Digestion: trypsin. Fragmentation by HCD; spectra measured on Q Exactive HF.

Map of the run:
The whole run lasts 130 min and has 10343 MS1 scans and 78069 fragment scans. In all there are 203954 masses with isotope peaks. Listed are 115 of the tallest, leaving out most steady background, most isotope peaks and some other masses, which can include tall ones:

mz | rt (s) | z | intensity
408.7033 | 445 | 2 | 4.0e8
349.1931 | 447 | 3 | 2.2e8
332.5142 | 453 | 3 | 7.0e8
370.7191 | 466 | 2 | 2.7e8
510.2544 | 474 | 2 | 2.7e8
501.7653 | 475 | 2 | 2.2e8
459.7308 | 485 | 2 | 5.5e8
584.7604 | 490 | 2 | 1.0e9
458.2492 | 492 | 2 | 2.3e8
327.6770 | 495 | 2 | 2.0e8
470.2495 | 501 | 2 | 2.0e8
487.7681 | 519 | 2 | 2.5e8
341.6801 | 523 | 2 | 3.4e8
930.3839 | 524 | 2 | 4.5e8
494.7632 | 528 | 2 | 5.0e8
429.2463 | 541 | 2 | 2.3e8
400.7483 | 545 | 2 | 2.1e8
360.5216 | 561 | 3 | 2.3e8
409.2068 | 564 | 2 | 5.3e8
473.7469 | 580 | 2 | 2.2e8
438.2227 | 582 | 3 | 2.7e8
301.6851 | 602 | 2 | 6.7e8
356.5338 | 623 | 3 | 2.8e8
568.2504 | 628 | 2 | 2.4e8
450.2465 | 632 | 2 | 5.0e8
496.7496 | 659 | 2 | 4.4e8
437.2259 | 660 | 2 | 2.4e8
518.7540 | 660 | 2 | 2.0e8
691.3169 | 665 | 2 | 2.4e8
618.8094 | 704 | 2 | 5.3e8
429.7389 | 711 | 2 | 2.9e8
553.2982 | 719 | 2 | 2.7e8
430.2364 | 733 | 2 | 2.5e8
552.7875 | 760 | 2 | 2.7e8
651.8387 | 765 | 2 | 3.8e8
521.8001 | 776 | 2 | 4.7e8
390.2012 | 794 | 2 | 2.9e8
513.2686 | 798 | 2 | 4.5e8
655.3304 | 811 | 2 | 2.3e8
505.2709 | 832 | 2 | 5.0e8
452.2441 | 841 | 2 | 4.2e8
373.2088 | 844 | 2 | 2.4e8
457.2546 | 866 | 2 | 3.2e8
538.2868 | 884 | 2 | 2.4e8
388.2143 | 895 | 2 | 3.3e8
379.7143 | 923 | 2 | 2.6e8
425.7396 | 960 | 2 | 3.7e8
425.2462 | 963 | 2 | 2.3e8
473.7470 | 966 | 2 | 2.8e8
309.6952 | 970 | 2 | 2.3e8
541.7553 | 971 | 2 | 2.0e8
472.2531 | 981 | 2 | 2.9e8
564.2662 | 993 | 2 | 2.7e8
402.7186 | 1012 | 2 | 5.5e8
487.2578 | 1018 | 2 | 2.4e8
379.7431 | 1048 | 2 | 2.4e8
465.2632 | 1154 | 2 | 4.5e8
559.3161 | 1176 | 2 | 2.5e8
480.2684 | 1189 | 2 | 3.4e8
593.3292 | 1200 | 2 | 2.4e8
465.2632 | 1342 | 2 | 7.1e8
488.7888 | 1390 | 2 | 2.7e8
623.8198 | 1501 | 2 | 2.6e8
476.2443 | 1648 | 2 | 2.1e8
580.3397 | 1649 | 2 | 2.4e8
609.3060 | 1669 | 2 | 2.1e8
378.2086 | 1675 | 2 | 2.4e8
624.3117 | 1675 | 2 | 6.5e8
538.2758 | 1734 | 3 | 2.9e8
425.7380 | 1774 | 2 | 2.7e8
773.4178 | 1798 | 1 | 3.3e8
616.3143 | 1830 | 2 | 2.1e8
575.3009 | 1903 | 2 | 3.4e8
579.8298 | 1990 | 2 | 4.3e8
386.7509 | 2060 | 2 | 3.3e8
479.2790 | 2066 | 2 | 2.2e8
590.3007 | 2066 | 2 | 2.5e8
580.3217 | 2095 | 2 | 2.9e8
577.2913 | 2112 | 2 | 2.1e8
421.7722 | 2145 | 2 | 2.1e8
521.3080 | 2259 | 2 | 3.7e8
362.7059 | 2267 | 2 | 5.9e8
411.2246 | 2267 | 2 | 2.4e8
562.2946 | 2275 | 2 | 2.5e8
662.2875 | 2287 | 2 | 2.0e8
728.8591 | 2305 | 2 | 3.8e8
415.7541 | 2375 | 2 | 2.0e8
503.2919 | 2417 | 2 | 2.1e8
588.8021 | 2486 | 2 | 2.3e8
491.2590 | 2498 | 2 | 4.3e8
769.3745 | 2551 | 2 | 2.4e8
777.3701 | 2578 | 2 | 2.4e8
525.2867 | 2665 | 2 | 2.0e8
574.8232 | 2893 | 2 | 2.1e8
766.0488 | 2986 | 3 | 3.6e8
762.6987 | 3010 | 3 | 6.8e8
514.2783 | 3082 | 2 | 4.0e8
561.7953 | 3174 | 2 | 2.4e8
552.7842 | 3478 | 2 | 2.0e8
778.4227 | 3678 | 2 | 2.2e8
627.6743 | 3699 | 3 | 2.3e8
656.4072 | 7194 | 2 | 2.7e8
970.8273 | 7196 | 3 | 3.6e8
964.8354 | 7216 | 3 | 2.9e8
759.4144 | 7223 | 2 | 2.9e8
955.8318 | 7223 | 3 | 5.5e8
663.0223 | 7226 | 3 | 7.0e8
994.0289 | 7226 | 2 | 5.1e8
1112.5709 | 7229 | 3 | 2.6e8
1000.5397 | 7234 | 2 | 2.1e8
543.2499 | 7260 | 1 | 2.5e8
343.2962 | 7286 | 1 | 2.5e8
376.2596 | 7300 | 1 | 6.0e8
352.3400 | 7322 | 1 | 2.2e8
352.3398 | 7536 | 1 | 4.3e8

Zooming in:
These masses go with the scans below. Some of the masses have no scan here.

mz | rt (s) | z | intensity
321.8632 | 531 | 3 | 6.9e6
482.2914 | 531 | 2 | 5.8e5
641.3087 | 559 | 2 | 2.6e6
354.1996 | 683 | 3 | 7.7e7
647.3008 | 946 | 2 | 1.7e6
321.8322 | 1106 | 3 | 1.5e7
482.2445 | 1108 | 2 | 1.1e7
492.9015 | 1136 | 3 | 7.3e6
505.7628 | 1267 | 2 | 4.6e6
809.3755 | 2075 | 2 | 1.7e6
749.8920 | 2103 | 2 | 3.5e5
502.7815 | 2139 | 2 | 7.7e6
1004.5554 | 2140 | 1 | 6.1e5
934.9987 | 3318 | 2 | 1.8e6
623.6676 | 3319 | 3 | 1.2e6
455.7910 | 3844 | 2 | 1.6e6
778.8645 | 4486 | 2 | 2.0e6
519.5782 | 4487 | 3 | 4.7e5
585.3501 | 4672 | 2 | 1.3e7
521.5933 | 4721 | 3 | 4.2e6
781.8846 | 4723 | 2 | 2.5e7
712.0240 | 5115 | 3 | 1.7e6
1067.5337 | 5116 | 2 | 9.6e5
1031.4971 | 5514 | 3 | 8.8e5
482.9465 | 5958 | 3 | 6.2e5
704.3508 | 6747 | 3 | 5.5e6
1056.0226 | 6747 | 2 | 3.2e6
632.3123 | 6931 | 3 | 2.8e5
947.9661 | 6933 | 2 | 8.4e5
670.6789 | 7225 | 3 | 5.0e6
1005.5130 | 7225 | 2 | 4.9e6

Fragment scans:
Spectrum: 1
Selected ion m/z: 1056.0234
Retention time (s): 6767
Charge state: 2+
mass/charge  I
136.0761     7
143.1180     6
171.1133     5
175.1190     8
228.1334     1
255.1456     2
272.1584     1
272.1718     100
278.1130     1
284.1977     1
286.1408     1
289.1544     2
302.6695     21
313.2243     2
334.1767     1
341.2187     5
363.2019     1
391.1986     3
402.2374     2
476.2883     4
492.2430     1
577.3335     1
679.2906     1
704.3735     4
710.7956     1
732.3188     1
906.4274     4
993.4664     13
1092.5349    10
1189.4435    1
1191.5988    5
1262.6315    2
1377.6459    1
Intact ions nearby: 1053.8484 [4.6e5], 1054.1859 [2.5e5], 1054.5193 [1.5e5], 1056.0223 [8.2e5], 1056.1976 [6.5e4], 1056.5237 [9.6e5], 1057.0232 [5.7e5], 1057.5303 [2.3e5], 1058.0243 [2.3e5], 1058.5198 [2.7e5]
Best candidate: GILGYTDEAVVSSDFLGDPR (99%)
Explained peaks:
y1 175.12
y2 272.17
y6 704.37
y8 906.43
y9 993.47
y10 1092.53
y11 1191.60
y12 1262.63
b2 171.11
b3 284.20
b4 341.22
y2-NH3 255.15
a2 143.12
a4 313.22
LGD internal 286.14
LGY internal 334.18
immonium Y 136.08

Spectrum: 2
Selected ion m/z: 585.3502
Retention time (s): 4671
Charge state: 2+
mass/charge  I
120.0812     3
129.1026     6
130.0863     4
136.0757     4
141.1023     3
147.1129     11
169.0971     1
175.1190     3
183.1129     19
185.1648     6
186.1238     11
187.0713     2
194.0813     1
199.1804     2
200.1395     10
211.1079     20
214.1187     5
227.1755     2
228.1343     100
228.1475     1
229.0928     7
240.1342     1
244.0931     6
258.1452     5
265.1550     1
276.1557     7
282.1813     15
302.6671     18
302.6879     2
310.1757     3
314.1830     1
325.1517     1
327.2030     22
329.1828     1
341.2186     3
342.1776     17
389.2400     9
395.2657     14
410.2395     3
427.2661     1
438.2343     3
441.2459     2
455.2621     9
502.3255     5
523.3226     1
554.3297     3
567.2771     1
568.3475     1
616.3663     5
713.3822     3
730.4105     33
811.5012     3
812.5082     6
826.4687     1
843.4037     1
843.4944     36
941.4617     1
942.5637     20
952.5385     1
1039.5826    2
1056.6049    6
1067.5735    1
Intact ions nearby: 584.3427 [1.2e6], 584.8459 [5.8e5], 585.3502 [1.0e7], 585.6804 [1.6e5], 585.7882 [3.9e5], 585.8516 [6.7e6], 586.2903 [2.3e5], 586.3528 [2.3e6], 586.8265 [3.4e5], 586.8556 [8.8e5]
Best candidate: INVINNLLEK (99%)
Explained peaks:
y1 147.11
y2 276.16
y3 389.24
y4 502.33
y5 616.37
y6 730.41
y7 843.49
y8 942.56
y9 1056.60
b2 228.13
b3 327.20
b5 554.33
y1-H2O 129.10
y1-NH3 130.09
y2-H2O 258.15
y6-NH3 713.38
y7-NH3 826.47
y9-NH3 1039.58
b2-NH3 211.11
b3-NH3 310.18
a2 200.14
NV-CO internal 186.12
LL-CO internal 199.18
NV internal 214.12
LL internal 227.18
NN internal 229.09
NLL internal 341.22
INN internal 342.18
NVIN internal 441.25
INNL internal 455.26

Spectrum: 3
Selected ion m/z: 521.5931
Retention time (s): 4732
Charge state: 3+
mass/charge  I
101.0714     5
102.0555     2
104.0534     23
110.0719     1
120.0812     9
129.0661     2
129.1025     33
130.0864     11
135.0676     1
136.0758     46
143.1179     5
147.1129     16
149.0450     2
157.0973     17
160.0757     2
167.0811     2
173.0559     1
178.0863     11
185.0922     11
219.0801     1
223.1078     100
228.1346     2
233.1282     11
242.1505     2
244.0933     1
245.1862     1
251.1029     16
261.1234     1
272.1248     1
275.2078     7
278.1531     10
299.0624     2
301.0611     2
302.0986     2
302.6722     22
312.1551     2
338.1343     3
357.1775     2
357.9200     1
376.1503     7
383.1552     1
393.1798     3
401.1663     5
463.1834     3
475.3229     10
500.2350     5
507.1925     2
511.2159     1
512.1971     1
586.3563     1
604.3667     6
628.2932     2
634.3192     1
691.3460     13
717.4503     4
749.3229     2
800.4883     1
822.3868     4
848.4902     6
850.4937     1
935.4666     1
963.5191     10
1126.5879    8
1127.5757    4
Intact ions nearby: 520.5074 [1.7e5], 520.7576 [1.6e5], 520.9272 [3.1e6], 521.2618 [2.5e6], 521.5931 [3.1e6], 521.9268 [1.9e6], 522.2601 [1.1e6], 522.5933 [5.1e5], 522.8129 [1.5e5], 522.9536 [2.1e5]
Best candidate: VGDEVQIMGLGADMK (99%)
Explained peaks:
y1 147.11
y2 278.15
y3 393.18
y5^2 261.12
y6 634.32
y7 691.35
y8 822.39
y9 935.47
b2 157.10
b3 272.12
b4 401.17
b5 500.24
b6 628.29
y1-NH3 130.09
y3-NH3 376.15
b4-H2O 383.16
a2 129.10
GLG internal 228.13
LGA internal 242.15
GAD internal 244.09
GDE internal 302.10
EVQ internal 357.18
immonium Q 101.07
immonium E 102.06
immonium M 104.05

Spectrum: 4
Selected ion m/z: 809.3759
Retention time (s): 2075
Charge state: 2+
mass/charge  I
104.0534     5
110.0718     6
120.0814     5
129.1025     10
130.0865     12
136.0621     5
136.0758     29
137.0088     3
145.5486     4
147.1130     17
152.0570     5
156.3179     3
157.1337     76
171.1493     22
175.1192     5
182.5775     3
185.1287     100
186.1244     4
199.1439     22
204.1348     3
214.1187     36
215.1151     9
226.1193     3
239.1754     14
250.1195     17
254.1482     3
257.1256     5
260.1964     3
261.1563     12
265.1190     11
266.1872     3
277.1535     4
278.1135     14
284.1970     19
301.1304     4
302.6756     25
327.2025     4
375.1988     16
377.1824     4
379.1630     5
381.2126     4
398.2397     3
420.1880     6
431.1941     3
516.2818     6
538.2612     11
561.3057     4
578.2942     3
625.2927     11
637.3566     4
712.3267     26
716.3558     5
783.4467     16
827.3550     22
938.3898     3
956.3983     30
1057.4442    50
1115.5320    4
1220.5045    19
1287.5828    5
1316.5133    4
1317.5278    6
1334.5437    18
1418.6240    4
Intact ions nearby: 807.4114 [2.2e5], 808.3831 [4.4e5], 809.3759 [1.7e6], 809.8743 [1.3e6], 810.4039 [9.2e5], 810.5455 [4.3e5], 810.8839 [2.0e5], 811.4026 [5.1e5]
Best candidate: ALVNYTEDSSYNGGK (99%)
Explained peaks:
y1 147.11
y2 204.13
y3 261.16
y4 375.20
y5 538.26
y6 625.29
y7 712.33
y8 827.36
y9 956.40
y10 1057.44
y11 1220.50
y12 1334.54
b2 185.13
b3 284.20
b4 398.24
b5 561.31
y1-H2O 129.10
y1-NH3 130.09
y2-H2O 186.12
y9-H2O 938.39
y12-NH3 1317.53
b3-H2O 266.19
b4-NH3 381.21
a2 157.13
VN internal 214.12
NY-CO internal 250.12
YT internal 265.12
NY internal 278.11
LVN internal 327.20
VNY internal 377.18
NYT internal 379.16
immonium Y 136.08

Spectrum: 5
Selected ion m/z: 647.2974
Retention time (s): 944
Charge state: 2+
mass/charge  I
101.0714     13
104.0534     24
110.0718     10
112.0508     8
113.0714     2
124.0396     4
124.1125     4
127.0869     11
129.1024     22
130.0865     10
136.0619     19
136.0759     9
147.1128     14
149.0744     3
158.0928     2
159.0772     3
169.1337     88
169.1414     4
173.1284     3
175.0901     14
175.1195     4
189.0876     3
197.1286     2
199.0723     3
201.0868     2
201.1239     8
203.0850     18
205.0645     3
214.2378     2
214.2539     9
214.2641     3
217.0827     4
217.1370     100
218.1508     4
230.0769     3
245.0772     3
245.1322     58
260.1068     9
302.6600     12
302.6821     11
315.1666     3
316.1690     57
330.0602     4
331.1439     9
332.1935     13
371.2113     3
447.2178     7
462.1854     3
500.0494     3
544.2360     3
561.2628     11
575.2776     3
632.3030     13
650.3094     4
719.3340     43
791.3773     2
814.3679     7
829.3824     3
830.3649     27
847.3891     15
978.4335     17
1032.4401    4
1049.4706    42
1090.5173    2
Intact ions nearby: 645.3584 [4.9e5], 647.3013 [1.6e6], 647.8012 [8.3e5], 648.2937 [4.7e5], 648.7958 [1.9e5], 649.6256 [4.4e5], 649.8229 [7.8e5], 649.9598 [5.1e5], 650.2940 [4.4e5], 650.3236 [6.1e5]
Best candidate: IMAMQSANDNAK (90%)
Explained peaks:
y1 147.11
y2 218.15
y3 332.19
y5 561.26
y6 632.30
y7 719.33
y9 978.43
y10 1049.47
b2 245.13
b3 316.17
b4 447.22
b5 575.28
b8 847.39
y1-H2O 129.10
y1-NH3 130.09
y2-NH3 201.12
y3-NH3 315.17
y5-NH3 544.24
y10-NH3 1032.44
b8-H2O 829.38
b8-NH3 830.36
a2 217.14
SA internal 159.08
MA-CO internal 175.09
MA internal 203.09
ND internal 230.08
MQ internal 260.11
AMQ internal 331.14
MAMQ internal 462.19
immonium Q 101.07
immonium M 104.05

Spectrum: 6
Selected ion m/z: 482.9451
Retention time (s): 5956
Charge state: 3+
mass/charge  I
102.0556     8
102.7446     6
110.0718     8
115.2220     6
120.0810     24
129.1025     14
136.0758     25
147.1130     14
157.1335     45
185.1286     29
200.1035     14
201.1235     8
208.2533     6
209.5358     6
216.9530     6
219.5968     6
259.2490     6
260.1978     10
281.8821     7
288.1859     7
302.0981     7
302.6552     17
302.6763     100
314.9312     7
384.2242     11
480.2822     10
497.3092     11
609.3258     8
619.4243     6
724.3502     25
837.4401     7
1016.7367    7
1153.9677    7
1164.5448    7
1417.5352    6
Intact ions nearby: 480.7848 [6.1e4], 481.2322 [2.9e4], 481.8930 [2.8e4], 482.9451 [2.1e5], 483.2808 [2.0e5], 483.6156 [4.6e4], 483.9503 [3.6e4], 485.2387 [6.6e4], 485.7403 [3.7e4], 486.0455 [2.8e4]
Best candidate: AIAQILLDEGYIK (99%)
Explained peaks:
y1 147.11
y2 260.20
y4 480.28
y5 609.33
y6 724.35
y7 837.44
b2 185.13
b4 384.22
b5 497.31
y1-H2O 129.10
a2 157.13
DEG internal 302.10
immonium E 102.06
immonium Y 136.08

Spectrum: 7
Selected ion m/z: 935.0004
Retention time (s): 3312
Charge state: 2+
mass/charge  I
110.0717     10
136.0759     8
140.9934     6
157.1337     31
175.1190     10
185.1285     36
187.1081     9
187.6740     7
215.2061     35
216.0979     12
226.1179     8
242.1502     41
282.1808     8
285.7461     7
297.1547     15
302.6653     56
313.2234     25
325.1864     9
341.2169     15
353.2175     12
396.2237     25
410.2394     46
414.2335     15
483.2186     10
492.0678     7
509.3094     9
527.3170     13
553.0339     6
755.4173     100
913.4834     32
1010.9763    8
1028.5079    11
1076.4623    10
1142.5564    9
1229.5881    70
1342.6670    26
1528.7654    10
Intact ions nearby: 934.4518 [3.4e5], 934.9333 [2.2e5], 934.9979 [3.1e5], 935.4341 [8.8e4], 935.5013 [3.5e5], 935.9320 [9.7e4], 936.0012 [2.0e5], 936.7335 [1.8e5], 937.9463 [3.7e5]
Best candidate: IAGVSVISNDGTPGGGAQIR (99%)
Explained peaks:
y1 175.12
y8 755.42
y10 913.48
y11 1028.51
y12 1142.56
y13 1229.59
y14 1342.67
y16 1528.77
b2 185.13
b3 242.15
b4 341.22
b6 527.32
b5-H2O 410.24
b6-H2O 509.31
a2 157.13
a4 313.22
VS internal 187.11
VISN internal 414.23

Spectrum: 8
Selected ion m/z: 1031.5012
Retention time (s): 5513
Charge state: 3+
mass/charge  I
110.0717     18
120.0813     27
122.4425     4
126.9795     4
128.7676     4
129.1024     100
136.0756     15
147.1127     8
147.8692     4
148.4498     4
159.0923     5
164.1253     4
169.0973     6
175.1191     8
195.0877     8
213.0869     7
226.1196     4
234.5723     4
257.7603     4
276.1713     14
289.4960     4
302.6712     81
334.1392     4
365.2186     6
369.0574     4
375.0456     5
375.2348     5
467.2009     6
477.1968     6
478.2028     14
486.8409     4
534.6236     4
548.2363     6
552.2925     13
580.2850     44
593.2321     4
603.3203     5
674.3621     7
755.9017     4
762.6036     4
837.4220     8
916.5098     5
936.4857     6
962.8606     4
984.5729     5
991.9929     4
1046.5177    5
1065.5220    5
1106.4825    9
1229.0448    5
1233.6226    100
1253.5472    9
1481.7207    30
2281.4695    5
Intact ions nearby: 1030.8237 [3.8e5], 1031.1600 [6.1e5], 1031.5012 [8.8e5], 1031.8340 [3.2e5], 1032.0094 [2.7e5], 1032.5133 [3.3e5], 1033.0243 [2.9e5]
Best candidate: none found

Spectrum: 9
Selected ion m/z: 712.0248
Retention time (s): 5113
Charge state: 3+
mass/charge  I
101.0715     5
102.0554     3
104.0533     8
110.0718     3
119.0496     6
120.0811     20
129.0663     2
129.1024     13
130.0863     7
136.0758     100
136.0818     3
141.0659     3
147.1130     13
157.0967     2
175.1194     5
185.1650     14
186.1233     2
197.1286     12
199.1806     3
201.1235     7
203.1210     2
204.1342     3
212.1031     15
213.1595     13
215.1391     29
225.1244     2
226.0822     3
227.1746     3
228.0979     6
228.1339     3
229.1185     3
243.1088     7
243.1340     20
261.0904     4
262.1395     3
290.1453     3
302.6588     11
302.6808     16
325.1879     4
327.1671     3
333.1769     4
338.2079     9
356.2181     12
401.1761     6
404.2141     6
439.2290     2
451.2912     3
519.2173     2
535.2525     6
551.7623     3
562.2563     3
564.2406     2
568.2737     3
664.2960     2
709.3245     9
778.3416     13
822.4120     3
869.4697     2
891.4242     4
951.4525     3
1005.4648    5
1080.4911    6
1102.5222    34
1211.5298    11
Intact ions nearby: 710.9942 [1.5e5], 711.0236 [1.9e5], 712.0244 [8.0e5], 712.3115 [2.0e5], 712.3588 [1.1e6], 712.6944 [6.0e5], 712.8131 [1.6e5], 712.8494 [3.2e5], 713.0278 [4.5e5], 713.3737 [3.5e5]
Best candidate: EILLGTNQYPNINEMAADK (99%)
Explained peaks:
y1 147.11
y2 262.14
y3 333.18
y4 404.21
y5 535.25
y6 664.30
y7 778.34
y8 891.42
y9 1005.46
y10 1102.52
y10^2 551.76
b2 243.13
b3 356.22
b8 869.47
y1-H2O 129.10
y1-NH3 130.09
b2-H2O 225.12
b3-H2O 338.21
b4-H2O 451.29
a1 102.06
a2 215.14
IL-CO internal 199.18
PN internal 212.10
IL internal 227.17
NI internal 228.13
NQ internal 243.11
EM internal 261.09
PNI internal 325.19
GTNQ internal 401.18
PNIN internal 439.23
PNINE internal 568.27
immonium Q 101.07
immonium M 104.05
immonium Y 136.08

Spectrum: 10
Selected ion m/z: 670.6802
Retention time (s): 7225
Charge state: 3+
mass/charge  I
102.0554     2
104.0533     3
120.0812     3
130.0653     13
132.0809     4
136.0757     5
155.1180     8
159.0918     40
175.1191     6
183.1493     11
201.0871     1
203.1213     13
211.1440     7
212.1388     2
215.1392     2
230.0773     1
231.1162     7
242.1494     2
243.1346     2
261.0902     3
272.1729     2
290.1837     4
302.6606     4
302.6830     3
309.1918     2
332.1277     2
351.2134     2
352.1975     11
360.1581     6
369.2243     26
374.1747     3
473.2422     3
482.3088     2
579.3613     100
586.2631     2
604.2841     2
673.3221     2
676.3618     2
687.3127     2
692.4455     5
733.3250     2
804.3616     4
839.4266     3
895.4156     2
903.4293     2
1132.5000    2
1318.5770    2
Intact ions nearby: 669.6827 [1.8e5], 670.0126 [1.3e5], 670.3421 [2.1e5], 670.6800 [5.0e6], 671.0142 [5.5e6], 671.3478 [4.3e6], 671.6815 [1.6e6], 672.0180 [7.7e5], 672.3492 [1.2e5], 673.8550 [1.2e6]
Best candidate: VMELMEAVDNWIPLPPR (99%)
Explained peaks:
y1 175.12
y2 272.17
y3 369.22
y4 482.31
y5 579.36
y5^2 290.18
y6 692.45
b2 231.12
b3 360.16
b4 473.24
b5 604.28
b6 733.33
b7 804.36
b8 903.43
b10 1132.50
b11 1318.58
y3-H2O 351.21
y3-NH3 352.20
a2 203.12
IP-CO internal 183.15
EA internal 201.09
IP internal 211.14
EL-CO internal 215.14
DN internal 230.08
EL internal 243.13
ME internal 261.09
MEA internal 332.13
MEL internal 374.17
immonium E 102.06
immonium M 104.05
immonium W 159.09

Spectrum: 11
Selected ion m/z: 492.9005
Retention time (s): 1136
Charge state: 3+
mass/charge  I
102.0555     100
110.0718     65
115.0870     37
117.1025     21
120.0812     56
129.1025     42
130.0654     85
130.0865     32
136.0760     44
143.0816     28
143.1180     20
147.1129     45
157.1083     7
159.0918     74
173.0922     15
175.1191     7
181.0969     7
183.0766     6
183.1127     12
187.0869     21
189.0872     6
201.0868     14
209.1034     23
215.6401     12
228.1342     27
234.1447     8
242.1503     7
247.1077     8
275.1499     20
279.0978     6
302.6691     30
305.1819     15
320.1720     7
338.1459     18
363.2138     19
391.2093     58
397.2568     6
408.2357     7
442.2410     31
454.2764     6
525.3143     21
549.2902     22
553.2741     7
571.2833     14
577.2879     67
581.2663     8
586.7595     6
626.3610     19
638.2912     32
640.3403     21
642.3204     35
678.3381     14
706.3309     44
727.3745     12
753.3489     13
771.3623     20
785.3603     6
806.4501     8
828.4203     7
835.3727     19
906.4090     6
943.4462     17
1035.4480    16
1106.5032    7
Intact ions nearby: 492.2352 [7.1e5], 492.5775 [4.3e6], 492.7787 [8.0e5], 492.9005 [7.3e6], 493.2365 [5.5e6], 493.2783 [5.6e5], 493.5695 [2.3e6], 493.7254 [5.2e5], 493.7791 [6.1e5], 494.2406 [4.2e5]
Best candidate: RYAWEEAEHASK (99%)
Explained peaks:
y1 147.11
y2 234.14
y3 305.18
y4 442.24
y5 571.28
y6 642.32
y7 771.36
b2 320.17
b3 391.21
b4 577.29
b5 706.33
b6 835.37
b7 906.41
b8 1035.45
b9^2 586.76
y1-H2O 129.10
y1-NH3 130.09
y5-H2O 553.27
y7-H2O 753.35
a3 363.21
a4 549.29
a5 678.34
EA-CO internal 173.09
EA-H2O internal 183.08
EA internal 201.09
HA internal 209.10
AEH internal 338.15
immonium E 102.06
immonium H 110.07
immonium Y 136.08
immonium W 159.09

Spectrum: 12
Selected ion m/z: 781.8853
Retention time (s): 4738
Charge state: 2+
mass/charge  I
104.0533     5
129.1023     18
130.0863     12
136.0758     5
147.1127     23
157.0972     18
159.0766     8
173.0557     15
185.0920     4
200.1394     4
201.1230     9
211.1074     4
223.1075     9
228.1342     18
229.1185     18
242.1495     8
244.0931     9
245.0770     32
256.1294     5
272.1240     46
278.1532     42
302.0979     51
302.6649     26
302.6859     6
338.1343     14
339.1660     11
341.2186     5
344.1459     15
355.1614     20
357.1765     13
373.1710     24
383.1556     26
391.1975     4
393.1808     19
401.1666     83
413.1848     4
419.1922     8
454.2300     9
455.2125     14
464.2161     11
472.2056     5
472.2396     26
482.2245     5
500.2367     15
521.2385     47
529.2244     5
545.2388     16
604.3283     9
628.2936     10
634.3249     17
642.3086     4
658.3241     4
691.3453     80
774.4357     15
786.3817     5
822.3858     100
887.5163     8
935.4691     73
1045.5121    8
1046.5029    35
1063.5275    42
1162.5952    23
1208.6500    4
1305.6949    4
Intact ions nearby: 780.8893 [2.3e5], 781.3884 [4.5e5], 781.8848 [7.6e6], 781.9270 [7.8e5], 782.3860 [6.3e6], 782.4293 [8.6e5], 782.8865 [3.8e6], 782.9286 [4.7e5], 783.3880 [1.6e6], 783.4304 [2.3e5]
Same neutral mass as scan 3, in a different charge state and at about the same time. Shared peaks include scan 3's b6, y1, y2, y3, y6, y7, y8 and y9.
Best candidate: VGDEVQIMGLGADMK (99%)
Explained peaks:
y1 147.11
y2 278.15
y3 393.18
y4 464.22
y5 521.24
y6 634.32
y7 691.35
y8 822.39
y9 935.47
y10 1063.53
y11 1162.60
b2 157.10
b3 272.12
b4 401.17
b5 500.24
b6 628.29
y1-NH3 130.09
y10-H2O 1045.51
y10-NH3 1046.50
b4-H2O 383.16
b5-H2O 482.22
a2 129.10
a4 373.17
a5 472.24
GD internal 173.06
VQ-CO internal 200.14
EV-CO internal 201.12
EV-H2O internal 211.11
VQ internal 228.13
EV internal 229.12
QI internal 242.15
GAD internal 244.09
DE internal 245.08
GDE internal 302.10
EVQ-H2O internal 339.17
VQI internal 341.22
DEV internal 344.15
EVQ internal 357.18
DEVQ internal 472.21
immonium M 104.05

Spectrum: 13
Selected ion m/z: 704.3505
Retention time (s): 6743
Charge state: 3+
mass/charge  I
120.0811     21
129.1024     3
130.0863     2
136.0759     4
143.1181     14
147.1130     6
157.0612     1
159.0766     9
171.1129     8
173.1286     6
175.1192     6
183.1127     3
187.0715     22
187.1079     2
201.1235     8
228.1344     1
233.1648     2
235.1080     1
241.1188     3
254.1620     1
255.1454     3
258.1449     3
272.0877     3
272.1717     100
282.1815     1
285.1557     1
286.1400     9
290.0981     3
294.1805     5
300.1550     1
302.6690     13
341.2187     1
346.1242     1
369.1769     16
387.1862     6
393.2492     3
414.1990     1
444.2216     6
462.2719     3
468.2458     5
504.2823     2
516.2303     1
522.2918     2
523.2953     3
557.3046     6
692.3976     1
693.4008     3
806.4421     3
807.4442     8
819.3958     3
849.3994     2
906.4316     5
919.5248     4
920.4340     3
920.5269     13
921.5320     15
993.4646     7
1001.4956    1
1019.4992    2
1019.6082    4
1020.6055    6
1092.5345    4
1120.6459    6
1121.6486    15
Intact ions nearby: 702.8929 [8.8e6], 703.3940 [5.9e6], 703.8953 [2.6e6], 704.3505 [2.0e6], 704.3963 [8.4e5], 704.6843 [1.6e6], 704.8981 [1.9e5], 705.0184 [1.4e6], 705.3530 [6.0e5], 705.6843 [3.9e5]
The same neutral mass as scan 1, at another charge and at about the same time. The peaks in common include that scan's b2, b4, y1, y2, y8, y9 and y10.
Best candidate: GILGYTDEAVVSSDFLGDPR (99%)
Explained peaks:
y1 175.12
y2 272.17
y4 444.22
y5 557.30
y7 819.40
y8 906.43
y9 993.46
y10 1092.53
b2 171.11
b4 341.22
b5 504.28
b8 849.40
b9 920.43
b10 1019.50
y2-H2O 254.16
y2-NH3 255.15
b10-H2O 1001.50
a2 143.12
VS internal 187.11
SSD-H2O internal 272.09
LGD internal 286.14
SSD internal 290.10
EAV internal 300.16
TDE internal 346.12
immonium F 120.08
immonium Y 136.08

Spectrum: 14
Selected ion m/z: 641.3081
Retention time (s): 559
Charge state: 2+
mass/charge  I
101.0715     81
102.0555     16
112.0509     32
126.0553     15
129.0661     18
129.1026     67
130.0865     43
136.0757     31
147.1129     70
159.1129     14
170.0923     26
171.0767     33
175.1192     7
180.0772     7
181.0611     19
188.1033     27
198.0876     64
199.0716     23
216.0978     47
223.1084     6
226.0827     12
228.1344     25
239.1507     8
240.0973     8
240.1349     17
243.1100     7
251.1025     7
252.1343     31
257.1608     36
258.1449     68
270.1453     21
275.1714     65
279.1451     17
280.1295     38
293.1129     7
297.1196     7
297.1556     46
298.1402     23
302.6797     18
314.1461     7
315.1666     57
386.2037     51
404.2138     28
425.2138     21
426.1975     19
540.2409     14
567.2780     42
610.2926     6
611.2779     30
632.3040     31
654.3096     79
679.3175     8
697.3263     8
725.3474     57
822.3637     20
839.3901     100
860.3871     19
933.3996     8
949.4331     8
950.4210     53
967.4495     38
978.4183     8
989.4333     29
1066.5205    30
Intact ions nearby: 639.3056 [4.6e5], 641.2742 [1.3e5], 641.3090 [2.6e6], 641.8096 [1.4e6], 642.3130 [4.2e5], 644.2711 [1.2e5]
Best candidate: QSVQNASYEQK (99%)
Explained peaks:
y1 147.11
y2 275.17
y3 404.21
y4 567.28
y5 654.31
y6 725.35
y7 839.39
y8 967.45
y9 1066.52
b2 216.10
b3 315.17
y1-H2O 129.10
y1-NH3 130.09
y2-H2O 257.16
y2-NH3 258.14
y3-H2O 386.20
y7-NH3 822.36
y8-H2O 949.43
y8-NH3 950.42
b2-H2O 198.09
b2-NH3 199.07
b3-H2O 297.16
b3-NH3 298.14
b4-H2O 425.21
b4-NH3 426.20
b5-NH3 540.24
b6-H2O 610.29
b6-NH3 611.28
b7-H2O 697.33
b8-H2O 860.39
b9-H2O 989.43
a1 101.07
a2 188.10
precursor-H2O^2 632.30
SY-CO internal 223.11
VQ internal 228.13
QN internal 243.11
SY internal 251.10
YE internal 293.11
QNA internal 314.15
immonium E 102.06
immonium Y 136.08

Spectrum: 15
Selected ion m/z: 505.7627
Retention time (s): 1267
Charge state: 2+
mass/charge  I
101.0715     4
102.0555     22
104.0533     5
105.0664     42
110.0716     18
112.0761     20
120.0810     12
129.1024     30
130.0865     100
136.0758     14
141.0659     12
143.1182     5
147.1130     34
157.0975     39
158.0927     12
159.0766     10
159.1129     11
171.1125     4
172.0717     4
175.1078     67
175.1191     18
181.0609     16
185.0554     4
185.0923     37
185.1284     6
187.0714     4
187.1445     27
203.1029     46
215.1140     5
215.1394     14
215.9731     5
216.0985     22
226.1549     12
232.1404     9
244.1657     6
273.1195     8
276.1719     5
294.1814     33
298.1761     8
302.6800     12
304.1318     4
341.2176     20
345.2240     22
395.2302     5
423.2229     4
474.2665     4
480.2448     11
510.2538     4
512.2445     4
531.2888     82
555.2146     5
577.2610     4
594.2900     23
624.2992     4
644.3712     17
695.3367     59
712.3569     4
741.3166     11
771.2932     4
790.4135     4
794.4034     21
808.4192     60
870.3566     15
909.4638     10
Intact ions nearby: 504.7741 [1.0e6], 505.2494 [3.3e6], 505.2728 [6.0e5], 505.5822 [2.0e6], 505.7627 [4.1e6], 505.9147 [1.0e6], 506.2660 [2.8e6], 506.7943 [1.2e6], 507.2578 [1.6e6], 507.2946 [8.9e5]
Best candidate: TTLTNGEFK (99%)
Explained peaks:
y1 147.11
y2 294.18
y3 423.22
y4 480.24
y5 594.29
y6 695.34
y7 808.42
y8 909.46
b2 203.10
y1-H2O 129.10
y1-NH3 130.09
y2-H2O 276.17
y5-NH3 577.26
y7-H2O 790.41
b2-H2O 185.09
b3-H2O 298.18
a2 175.11
GE-CO internal 159.08
NG internal 172.07
GE internal 187.07
TL-CO internal 187.14
TL internal 215.14
TN internal 216.10
TNG internal 273.12
immonium E 102.06
immonium F 120.08

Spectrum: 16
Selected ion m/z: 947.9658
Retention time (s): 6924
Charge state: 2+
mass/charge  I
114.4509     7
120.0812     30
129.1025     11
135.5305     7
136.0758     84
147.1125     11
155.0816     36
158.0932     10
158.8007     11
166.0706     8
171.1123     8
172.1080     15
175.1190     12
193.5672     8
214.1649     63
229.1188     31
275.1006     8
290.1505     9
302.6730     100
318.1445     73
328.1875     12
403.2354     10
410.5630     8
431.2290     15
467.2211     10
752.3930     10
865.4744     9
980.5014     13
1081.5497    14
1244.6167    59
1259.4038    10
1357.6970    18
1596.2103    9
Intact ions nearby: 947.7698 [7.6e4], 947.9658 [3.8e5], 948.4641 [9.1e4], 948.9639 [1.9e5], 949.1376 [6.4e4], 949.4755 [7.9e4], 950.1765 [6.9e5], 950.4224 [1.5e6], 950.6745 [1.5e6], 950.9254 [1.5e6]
Best candidate: GYPGYLYTN[+0.9840]LATLYER (98%)
Explained peaks:
y1 175.12
y3 467.22
y6 752.39
y7 865.47
y8 980.50
y9 1081.55
y10 1244.62
y11 1357.70
b3 318.14
y1-NH3 158.09
a3 290.15
PG internal 155.08
N[+0.9840]L internal 229.12
PGYL internal 431.23
immonium Y 136.08

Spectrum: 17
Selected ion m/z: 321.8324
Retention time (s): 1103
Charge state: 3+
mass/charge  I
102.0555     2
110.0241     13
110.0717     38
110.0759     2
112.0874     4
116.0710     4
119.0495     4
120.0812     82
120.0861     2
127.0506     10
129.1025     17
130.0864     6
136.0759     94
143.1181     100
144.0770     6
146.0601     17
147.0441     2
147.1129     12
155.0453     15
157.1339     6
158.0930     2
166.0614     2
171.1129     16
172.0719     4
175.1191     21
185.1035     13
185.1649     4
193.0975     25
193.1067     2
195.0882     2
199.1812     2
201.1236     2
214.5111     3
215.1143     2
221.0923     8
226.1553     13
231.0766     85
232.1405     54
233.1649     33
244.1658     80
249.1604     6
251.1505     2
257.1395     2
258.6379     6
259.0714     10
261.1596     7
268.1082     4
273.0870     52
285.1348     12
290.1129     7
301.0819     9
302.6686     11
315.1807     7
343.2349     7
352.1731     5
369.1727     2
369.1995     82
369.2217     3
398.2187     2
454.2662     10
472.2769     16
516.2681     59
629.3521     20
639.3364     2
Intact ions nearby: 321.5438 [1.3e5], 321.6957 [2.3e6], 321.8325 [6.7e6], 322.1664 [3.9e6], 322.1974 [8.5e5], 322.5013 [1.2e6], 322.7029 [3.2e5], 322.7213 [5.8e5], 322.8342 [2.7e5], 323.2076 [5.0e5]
Best candidate: NGYLFHGR (99%)
Explained peaks:
y1 175.12
y2 232.14
y3 369.20
y3^2 185.10
y4 516.27
y4^2 258.64
y5 629.35
y5^2 315.18
b2 172.07
y1-NH3 158.09
y2-NH3 215.11
y3-NH3 352.17
b2-NH3 155.05
a2 144.08
GY-CO internal 193.10
HG internal 195.09
GY internal 221.09
LF-CO internal 233.16
FH-CO internal 257.14
LF internal 261.16
FH internal 285.13
LFH internal 398.22
immonium H 110.07
immonium R-NH3 112.09
immonium F 120.08
immonium Y 136.08

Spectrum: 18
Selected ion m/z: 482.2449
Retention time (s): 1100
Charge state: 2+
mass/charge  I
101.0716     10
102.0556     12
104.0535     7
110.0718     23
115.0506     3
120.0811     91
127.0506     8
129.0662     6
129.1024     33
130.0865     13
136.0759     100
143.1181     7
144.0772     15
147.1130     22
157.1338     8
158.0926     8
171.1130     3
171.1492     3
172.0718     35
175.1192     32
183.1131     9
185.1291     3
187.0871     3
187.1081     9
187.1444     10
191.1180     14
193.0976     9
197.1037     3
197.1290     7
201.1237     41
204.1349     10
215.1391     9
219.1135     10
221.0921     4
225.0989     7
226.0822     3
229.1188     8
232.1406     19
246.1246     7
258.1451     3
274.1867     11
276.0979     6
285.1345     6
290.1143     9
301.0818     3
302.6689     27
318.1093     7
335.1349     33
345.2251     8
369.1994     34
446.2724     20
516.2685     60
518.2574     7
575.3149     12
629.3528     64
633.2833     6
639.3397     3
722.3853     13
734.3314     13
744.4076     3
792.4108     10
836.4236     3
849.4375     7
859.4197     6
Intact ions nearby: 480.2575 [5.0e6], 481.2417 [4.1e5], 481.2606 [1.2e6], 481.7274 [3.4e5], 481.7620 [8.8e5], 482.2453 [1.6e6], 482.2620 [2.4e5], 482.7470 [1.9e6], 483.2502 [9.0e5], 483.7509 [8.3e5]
Same neutral mass as scan 17, in a different charge state and at about the same time. The peaks in common include that scan's b2, y1, y2, y3, y4 and y5.
Best candidate: NGYLFHGR (99%)
Explained peaks:
y1 175.12
y2 232.14
y3 369.20
y4 516.27
y5 629.35
y6 792.41
y7 849.44
b2 172.07
b3 335.13
y1-NH3 158.09
b3-NH3 318.11
a2 144.08
GY-CO internal 193.10
GY internal 221.09
FH internal 285.13
immonium H 110.07
immonium F 120.08
immonium Y 136.08

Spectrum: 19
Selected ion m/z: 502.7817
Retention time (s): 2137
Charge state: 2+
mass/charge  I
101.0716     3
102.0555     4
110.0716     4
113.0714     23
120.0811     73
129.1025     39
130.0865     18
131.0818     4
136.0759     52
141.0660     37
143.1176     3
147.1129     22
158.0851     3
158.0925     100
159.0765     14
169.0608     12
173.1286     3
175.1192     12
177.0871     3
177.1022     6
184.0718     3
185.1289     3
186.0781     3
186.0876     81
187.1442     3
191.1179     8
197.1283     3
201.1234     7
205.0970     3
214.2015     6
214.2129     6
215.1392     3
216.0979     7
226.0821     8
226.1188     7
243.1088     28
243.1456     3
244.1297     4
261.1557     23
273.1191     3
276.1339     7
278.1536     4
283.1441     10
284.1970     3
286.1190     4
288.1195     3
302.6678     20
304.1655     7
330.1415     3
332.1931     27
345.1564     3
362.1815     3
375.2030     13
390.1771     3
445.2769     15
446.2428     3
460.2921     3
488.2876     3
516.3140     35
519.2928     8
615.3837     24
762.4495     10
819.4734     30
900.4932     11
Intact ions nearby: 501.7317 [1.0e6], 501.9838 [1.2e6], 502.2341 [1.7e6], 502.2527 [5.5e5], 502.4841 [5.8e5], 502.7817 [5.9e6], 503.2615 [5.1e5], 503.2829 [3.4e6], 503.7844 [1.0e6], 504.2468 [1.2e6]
Best candidate: NAGFVALANK (99%)
Explained peaks:
y1 147.11
y2 261.16
y3 332.19
y4 445.28
y5 516.31
y6 615.38
y7 762.45
y8 819.47
b2 186.09
b3 243.11
b4 390.18
y1-H2O 129.10
y1-NH3 130.09
y2-H2O 243.15
y2-NH3 244.13
b2-NH3 169.06
b3-NH3 226.08
a2 158.09
a4 362.18
GF-CO internal 177.10
AL internal 185.13
GF internal 205.10
AGF internal 276.13
VAL internal 284.20
GFV internal 304.17
AGFV internal 375.20
immonium F 120.08

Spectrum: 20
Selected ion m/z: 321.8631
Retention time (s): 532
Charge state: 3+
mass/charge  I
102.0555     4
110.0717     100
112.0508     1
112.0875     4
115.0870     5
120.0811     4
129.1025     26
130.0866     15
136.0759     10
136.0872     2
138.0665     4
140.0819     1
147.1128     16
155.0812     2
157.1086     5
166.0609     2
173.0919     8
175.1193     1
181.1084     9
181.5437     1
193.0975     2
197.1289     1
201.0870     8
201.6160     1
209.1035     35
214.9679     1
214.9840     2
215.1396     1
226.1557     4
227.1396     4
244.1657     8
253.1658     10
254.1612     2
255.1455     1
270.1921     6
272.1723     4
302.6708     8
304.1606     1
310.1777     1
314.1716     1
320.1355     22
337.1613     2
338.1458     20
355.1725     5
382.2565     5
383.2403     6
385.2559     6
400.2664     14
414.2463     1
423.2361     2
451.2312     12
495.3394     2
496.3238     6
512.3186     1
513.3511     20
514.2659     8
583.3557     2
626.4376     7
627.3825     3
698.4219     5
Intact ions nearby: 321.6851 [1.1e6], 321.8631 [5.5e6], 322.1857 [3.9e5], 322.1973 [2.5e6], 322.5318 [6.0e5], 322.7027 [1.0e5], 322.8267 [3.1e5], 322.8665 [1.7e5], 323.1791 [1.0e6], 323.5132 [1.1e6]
Best candidate: HAEILRPK (99%)
Explained peaks:
y1 147.11
y2 244.17
y3 400.27
y4 513.35
y5 626.44
b2 209.10
b3 338.15
b4 451.23
y1-H2O 129.10
y1-NH3 130.09
y2-H2O 226.16
y2-NH3 227.14
y3-H2O 382.26
y3-NH3 383.24
y4-H2O 495.34
y4-NH3 496.32
b3-H2O 320.14
a2 181.11
a4 423.24
AE-CO internal 173.09
AE internal 201.09
RP internal 254.16
LR internal 270.19
AEI internal 314.17
EILR internal 512.32
immonium E 102.06
immonium H 110.07
immonium R-NH3 112.09

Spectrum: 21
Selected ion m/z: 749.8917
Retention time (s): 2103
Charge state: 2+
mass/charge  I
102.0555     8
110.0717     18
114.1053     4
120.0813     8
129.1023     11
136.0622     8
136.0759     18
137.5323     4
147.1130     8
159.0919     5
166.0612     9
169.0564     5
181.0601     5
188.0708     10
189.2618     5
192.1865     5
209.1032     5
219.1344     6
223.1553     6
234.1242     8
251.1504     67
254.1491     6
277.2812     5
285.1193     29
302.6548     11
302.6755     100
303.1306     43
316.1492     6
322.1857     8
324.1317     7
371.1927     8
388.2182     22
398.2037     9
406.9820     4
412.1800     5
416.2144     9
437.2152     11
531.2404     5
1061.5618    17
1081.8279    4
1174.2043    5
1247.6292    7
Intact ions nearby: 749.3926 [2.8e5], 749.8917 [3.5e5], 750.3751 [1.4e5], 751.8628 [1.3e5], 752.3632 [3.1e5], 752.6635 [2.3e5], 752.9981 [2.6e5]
Best candidate: LHADPAFQTQLEK picked at isotope +1 (70%); or none of these (30%)
Explained peaks:
y1 147.11
y9 1061.56
y11 1247.63
b2 251.15
b3 322.19
b4 437.22
y1-H2O 129.10
a2 223.16
HAD internal 324.13
QLE internal 371.19
immonium E 102.06
immonium H 110.07
immonium F 120.08

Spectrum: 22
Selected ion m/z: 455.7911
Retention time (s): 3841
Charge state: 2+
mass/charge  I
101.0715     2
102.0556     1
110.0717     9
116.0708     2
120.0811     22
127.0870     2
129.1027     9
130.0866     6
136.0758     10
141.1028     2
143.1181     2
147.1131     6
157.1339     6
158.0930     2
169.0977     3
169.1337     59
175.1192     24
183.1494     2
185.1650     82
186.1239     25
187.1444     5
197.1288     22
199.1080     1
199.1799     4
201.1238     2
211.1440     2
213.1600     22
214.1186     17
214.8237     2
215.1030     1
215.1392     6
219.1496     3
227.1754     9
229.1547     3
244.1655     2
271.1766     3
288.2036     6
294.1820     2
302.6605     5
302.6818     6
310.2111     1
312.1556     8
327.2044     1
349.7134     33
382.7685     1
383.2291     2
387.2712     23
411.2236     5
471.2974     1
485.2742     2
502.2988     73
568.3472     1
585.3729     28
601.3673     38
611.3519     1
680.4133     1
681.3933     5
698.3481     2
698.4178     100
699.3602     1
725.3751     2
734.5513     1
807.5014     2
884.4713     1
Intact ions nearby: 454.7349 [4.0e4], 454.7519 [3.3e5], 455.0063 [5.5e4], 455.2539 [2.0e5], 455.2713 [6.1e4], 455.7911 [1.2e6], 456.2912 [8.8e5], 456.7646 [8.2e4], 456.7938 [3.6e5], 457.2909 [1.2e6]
Best candidate: VIPVDVLR (99%)
Explained peaks:
y1 175.12
y2 288.20
y3 387.27
y4 502.30
y5 601.37
y6 698.42
y6^2 349.71
b2 213.16
b3 310.21
y1-NH3 158.09
y2-NH3 271.18
y4-NH3 485.27
y6-H2O 680.41
y6-NH3 681.39
a2 185.17
PV-CO internal 169.13
IP-CO internal 183.15
PV internal 197.13
IP internal 211.14
VD internal 215.10
PVD internal 312.16
PVDV internal 411.22

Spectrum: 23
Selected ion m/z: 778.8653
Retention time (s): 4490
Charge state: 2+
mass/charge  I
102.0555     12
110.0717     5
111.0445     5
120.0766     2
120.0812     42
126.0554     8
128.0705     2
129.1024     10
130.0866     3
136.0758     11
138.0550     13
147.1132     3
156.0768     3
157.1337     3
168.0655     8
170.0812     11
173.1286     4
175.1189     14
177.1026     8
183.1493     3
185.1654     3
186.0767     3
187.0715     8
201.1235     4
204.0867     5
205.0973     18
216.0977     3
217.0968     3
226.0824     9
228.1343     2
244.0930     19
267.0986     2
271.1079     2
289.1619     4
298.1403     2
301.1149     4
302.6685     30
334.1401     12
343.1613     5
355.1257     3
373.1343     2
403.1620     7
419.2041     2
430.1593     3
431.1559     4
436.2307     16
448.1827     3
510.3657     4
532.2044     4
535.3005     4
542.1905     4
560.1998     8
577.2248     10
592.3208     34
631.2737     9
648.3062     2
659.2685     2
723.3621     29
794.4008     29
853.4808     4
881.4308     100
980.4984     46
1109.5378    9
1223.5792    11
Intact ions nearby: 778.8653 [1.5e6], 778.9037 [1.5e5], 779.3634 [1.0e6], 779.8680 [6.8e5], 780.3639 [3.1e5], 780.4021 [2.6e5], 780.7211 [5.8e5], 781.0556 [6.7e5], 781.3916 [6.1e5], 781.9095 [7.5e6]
Best candidate: FGENEVSAMGVFNR (99%)
Explained peaks:
y1 175.12
y2 289.16
y3 436.23
y4 535.30
y5 592.32
y6 723.36
y7 794.40
y8 881.43
y9 980.50
y10 1109.54
y11 1223.58
b2 205.10
b3 334.14
b4 448.18
b5 577.22
y3-NH3 419.20
b4-NH3 431.16
b5-NH3 560.20
b6-NH3 659.27
a2 177.10
GE internal 187.07
EN-CO internal 216.10
EN-H2O internal 226.08
EN internal 244.09
GEN internal 301.11
NEV internal 343.16
ENE-H2O internal 355.13
ENE internal 373.13
GENE internal 430.16
immonium E 102.06
immonium F 120.08

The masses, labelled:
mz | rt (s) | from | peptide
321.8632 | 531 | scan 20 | HAEILRPK
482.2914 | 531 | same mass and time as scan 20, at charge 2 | HAEILRPK
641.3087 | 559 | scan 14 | QSVQNASYEQK
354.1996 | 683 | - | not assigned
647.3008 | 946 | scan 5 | IMAMQSANDNAK
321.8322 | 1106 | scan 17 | NGYLFHGR
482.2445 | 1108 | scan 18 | NGYLFHGR
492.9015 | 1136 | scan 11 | RYAWEEAEHASK
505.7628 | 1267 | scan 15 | TTLTNGEFK
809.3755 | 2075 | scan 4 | ALVNYTEDSSYNGGK
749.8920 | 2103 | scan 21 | LHADPAFQTQLEK picked at isotope +1 (uncertain)
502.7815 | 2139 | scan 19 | NAGFVALANK
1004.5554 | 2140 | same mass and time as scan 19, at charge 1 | NAGFVALANK
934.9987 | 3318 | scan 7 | IAGVSVISNDGTPGGGAQIR
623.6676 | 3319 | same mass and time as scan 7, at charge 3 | IAGVSVISNDGTPGGGAQIR
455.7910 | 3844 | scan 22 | VIPVDVLR
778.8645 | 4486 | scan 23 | FGENEVSAMGVFNR
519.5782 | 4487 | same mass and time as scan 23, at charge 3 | FGENEVSAMGVFNR
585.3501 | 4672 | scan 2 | INVINNLLEK
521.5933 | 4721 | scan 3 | VGDEVQIMGLGADMK
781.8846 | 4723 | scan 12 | VGDEVQIMGLGADMK
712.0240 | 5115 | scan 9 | EILLGTNQYPNINEMAADK
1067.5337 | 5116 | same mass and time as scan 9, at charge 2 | EILLGTNQYPNINEMAADK
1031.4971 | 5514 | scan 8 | not assigned
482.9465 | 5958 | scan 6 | AIAQILLDEGYIK
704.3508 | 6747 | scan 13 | GILGYTDEAVVSSDFLGDPR
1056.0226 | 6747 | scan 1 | GILGYTDEAVVSSDFLGDPR
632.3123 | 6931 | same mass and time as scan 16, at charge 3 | GYPGYLYTN[+0.9840]LATLYER
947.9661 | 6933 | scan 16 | GYPGYLYTN[+0.9840]LATLYER
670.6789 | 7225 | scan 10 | VMELMEAVDNWIPLPPR
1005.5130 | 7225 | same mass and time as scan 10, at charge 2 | VMELMEAVDNWIPLPPR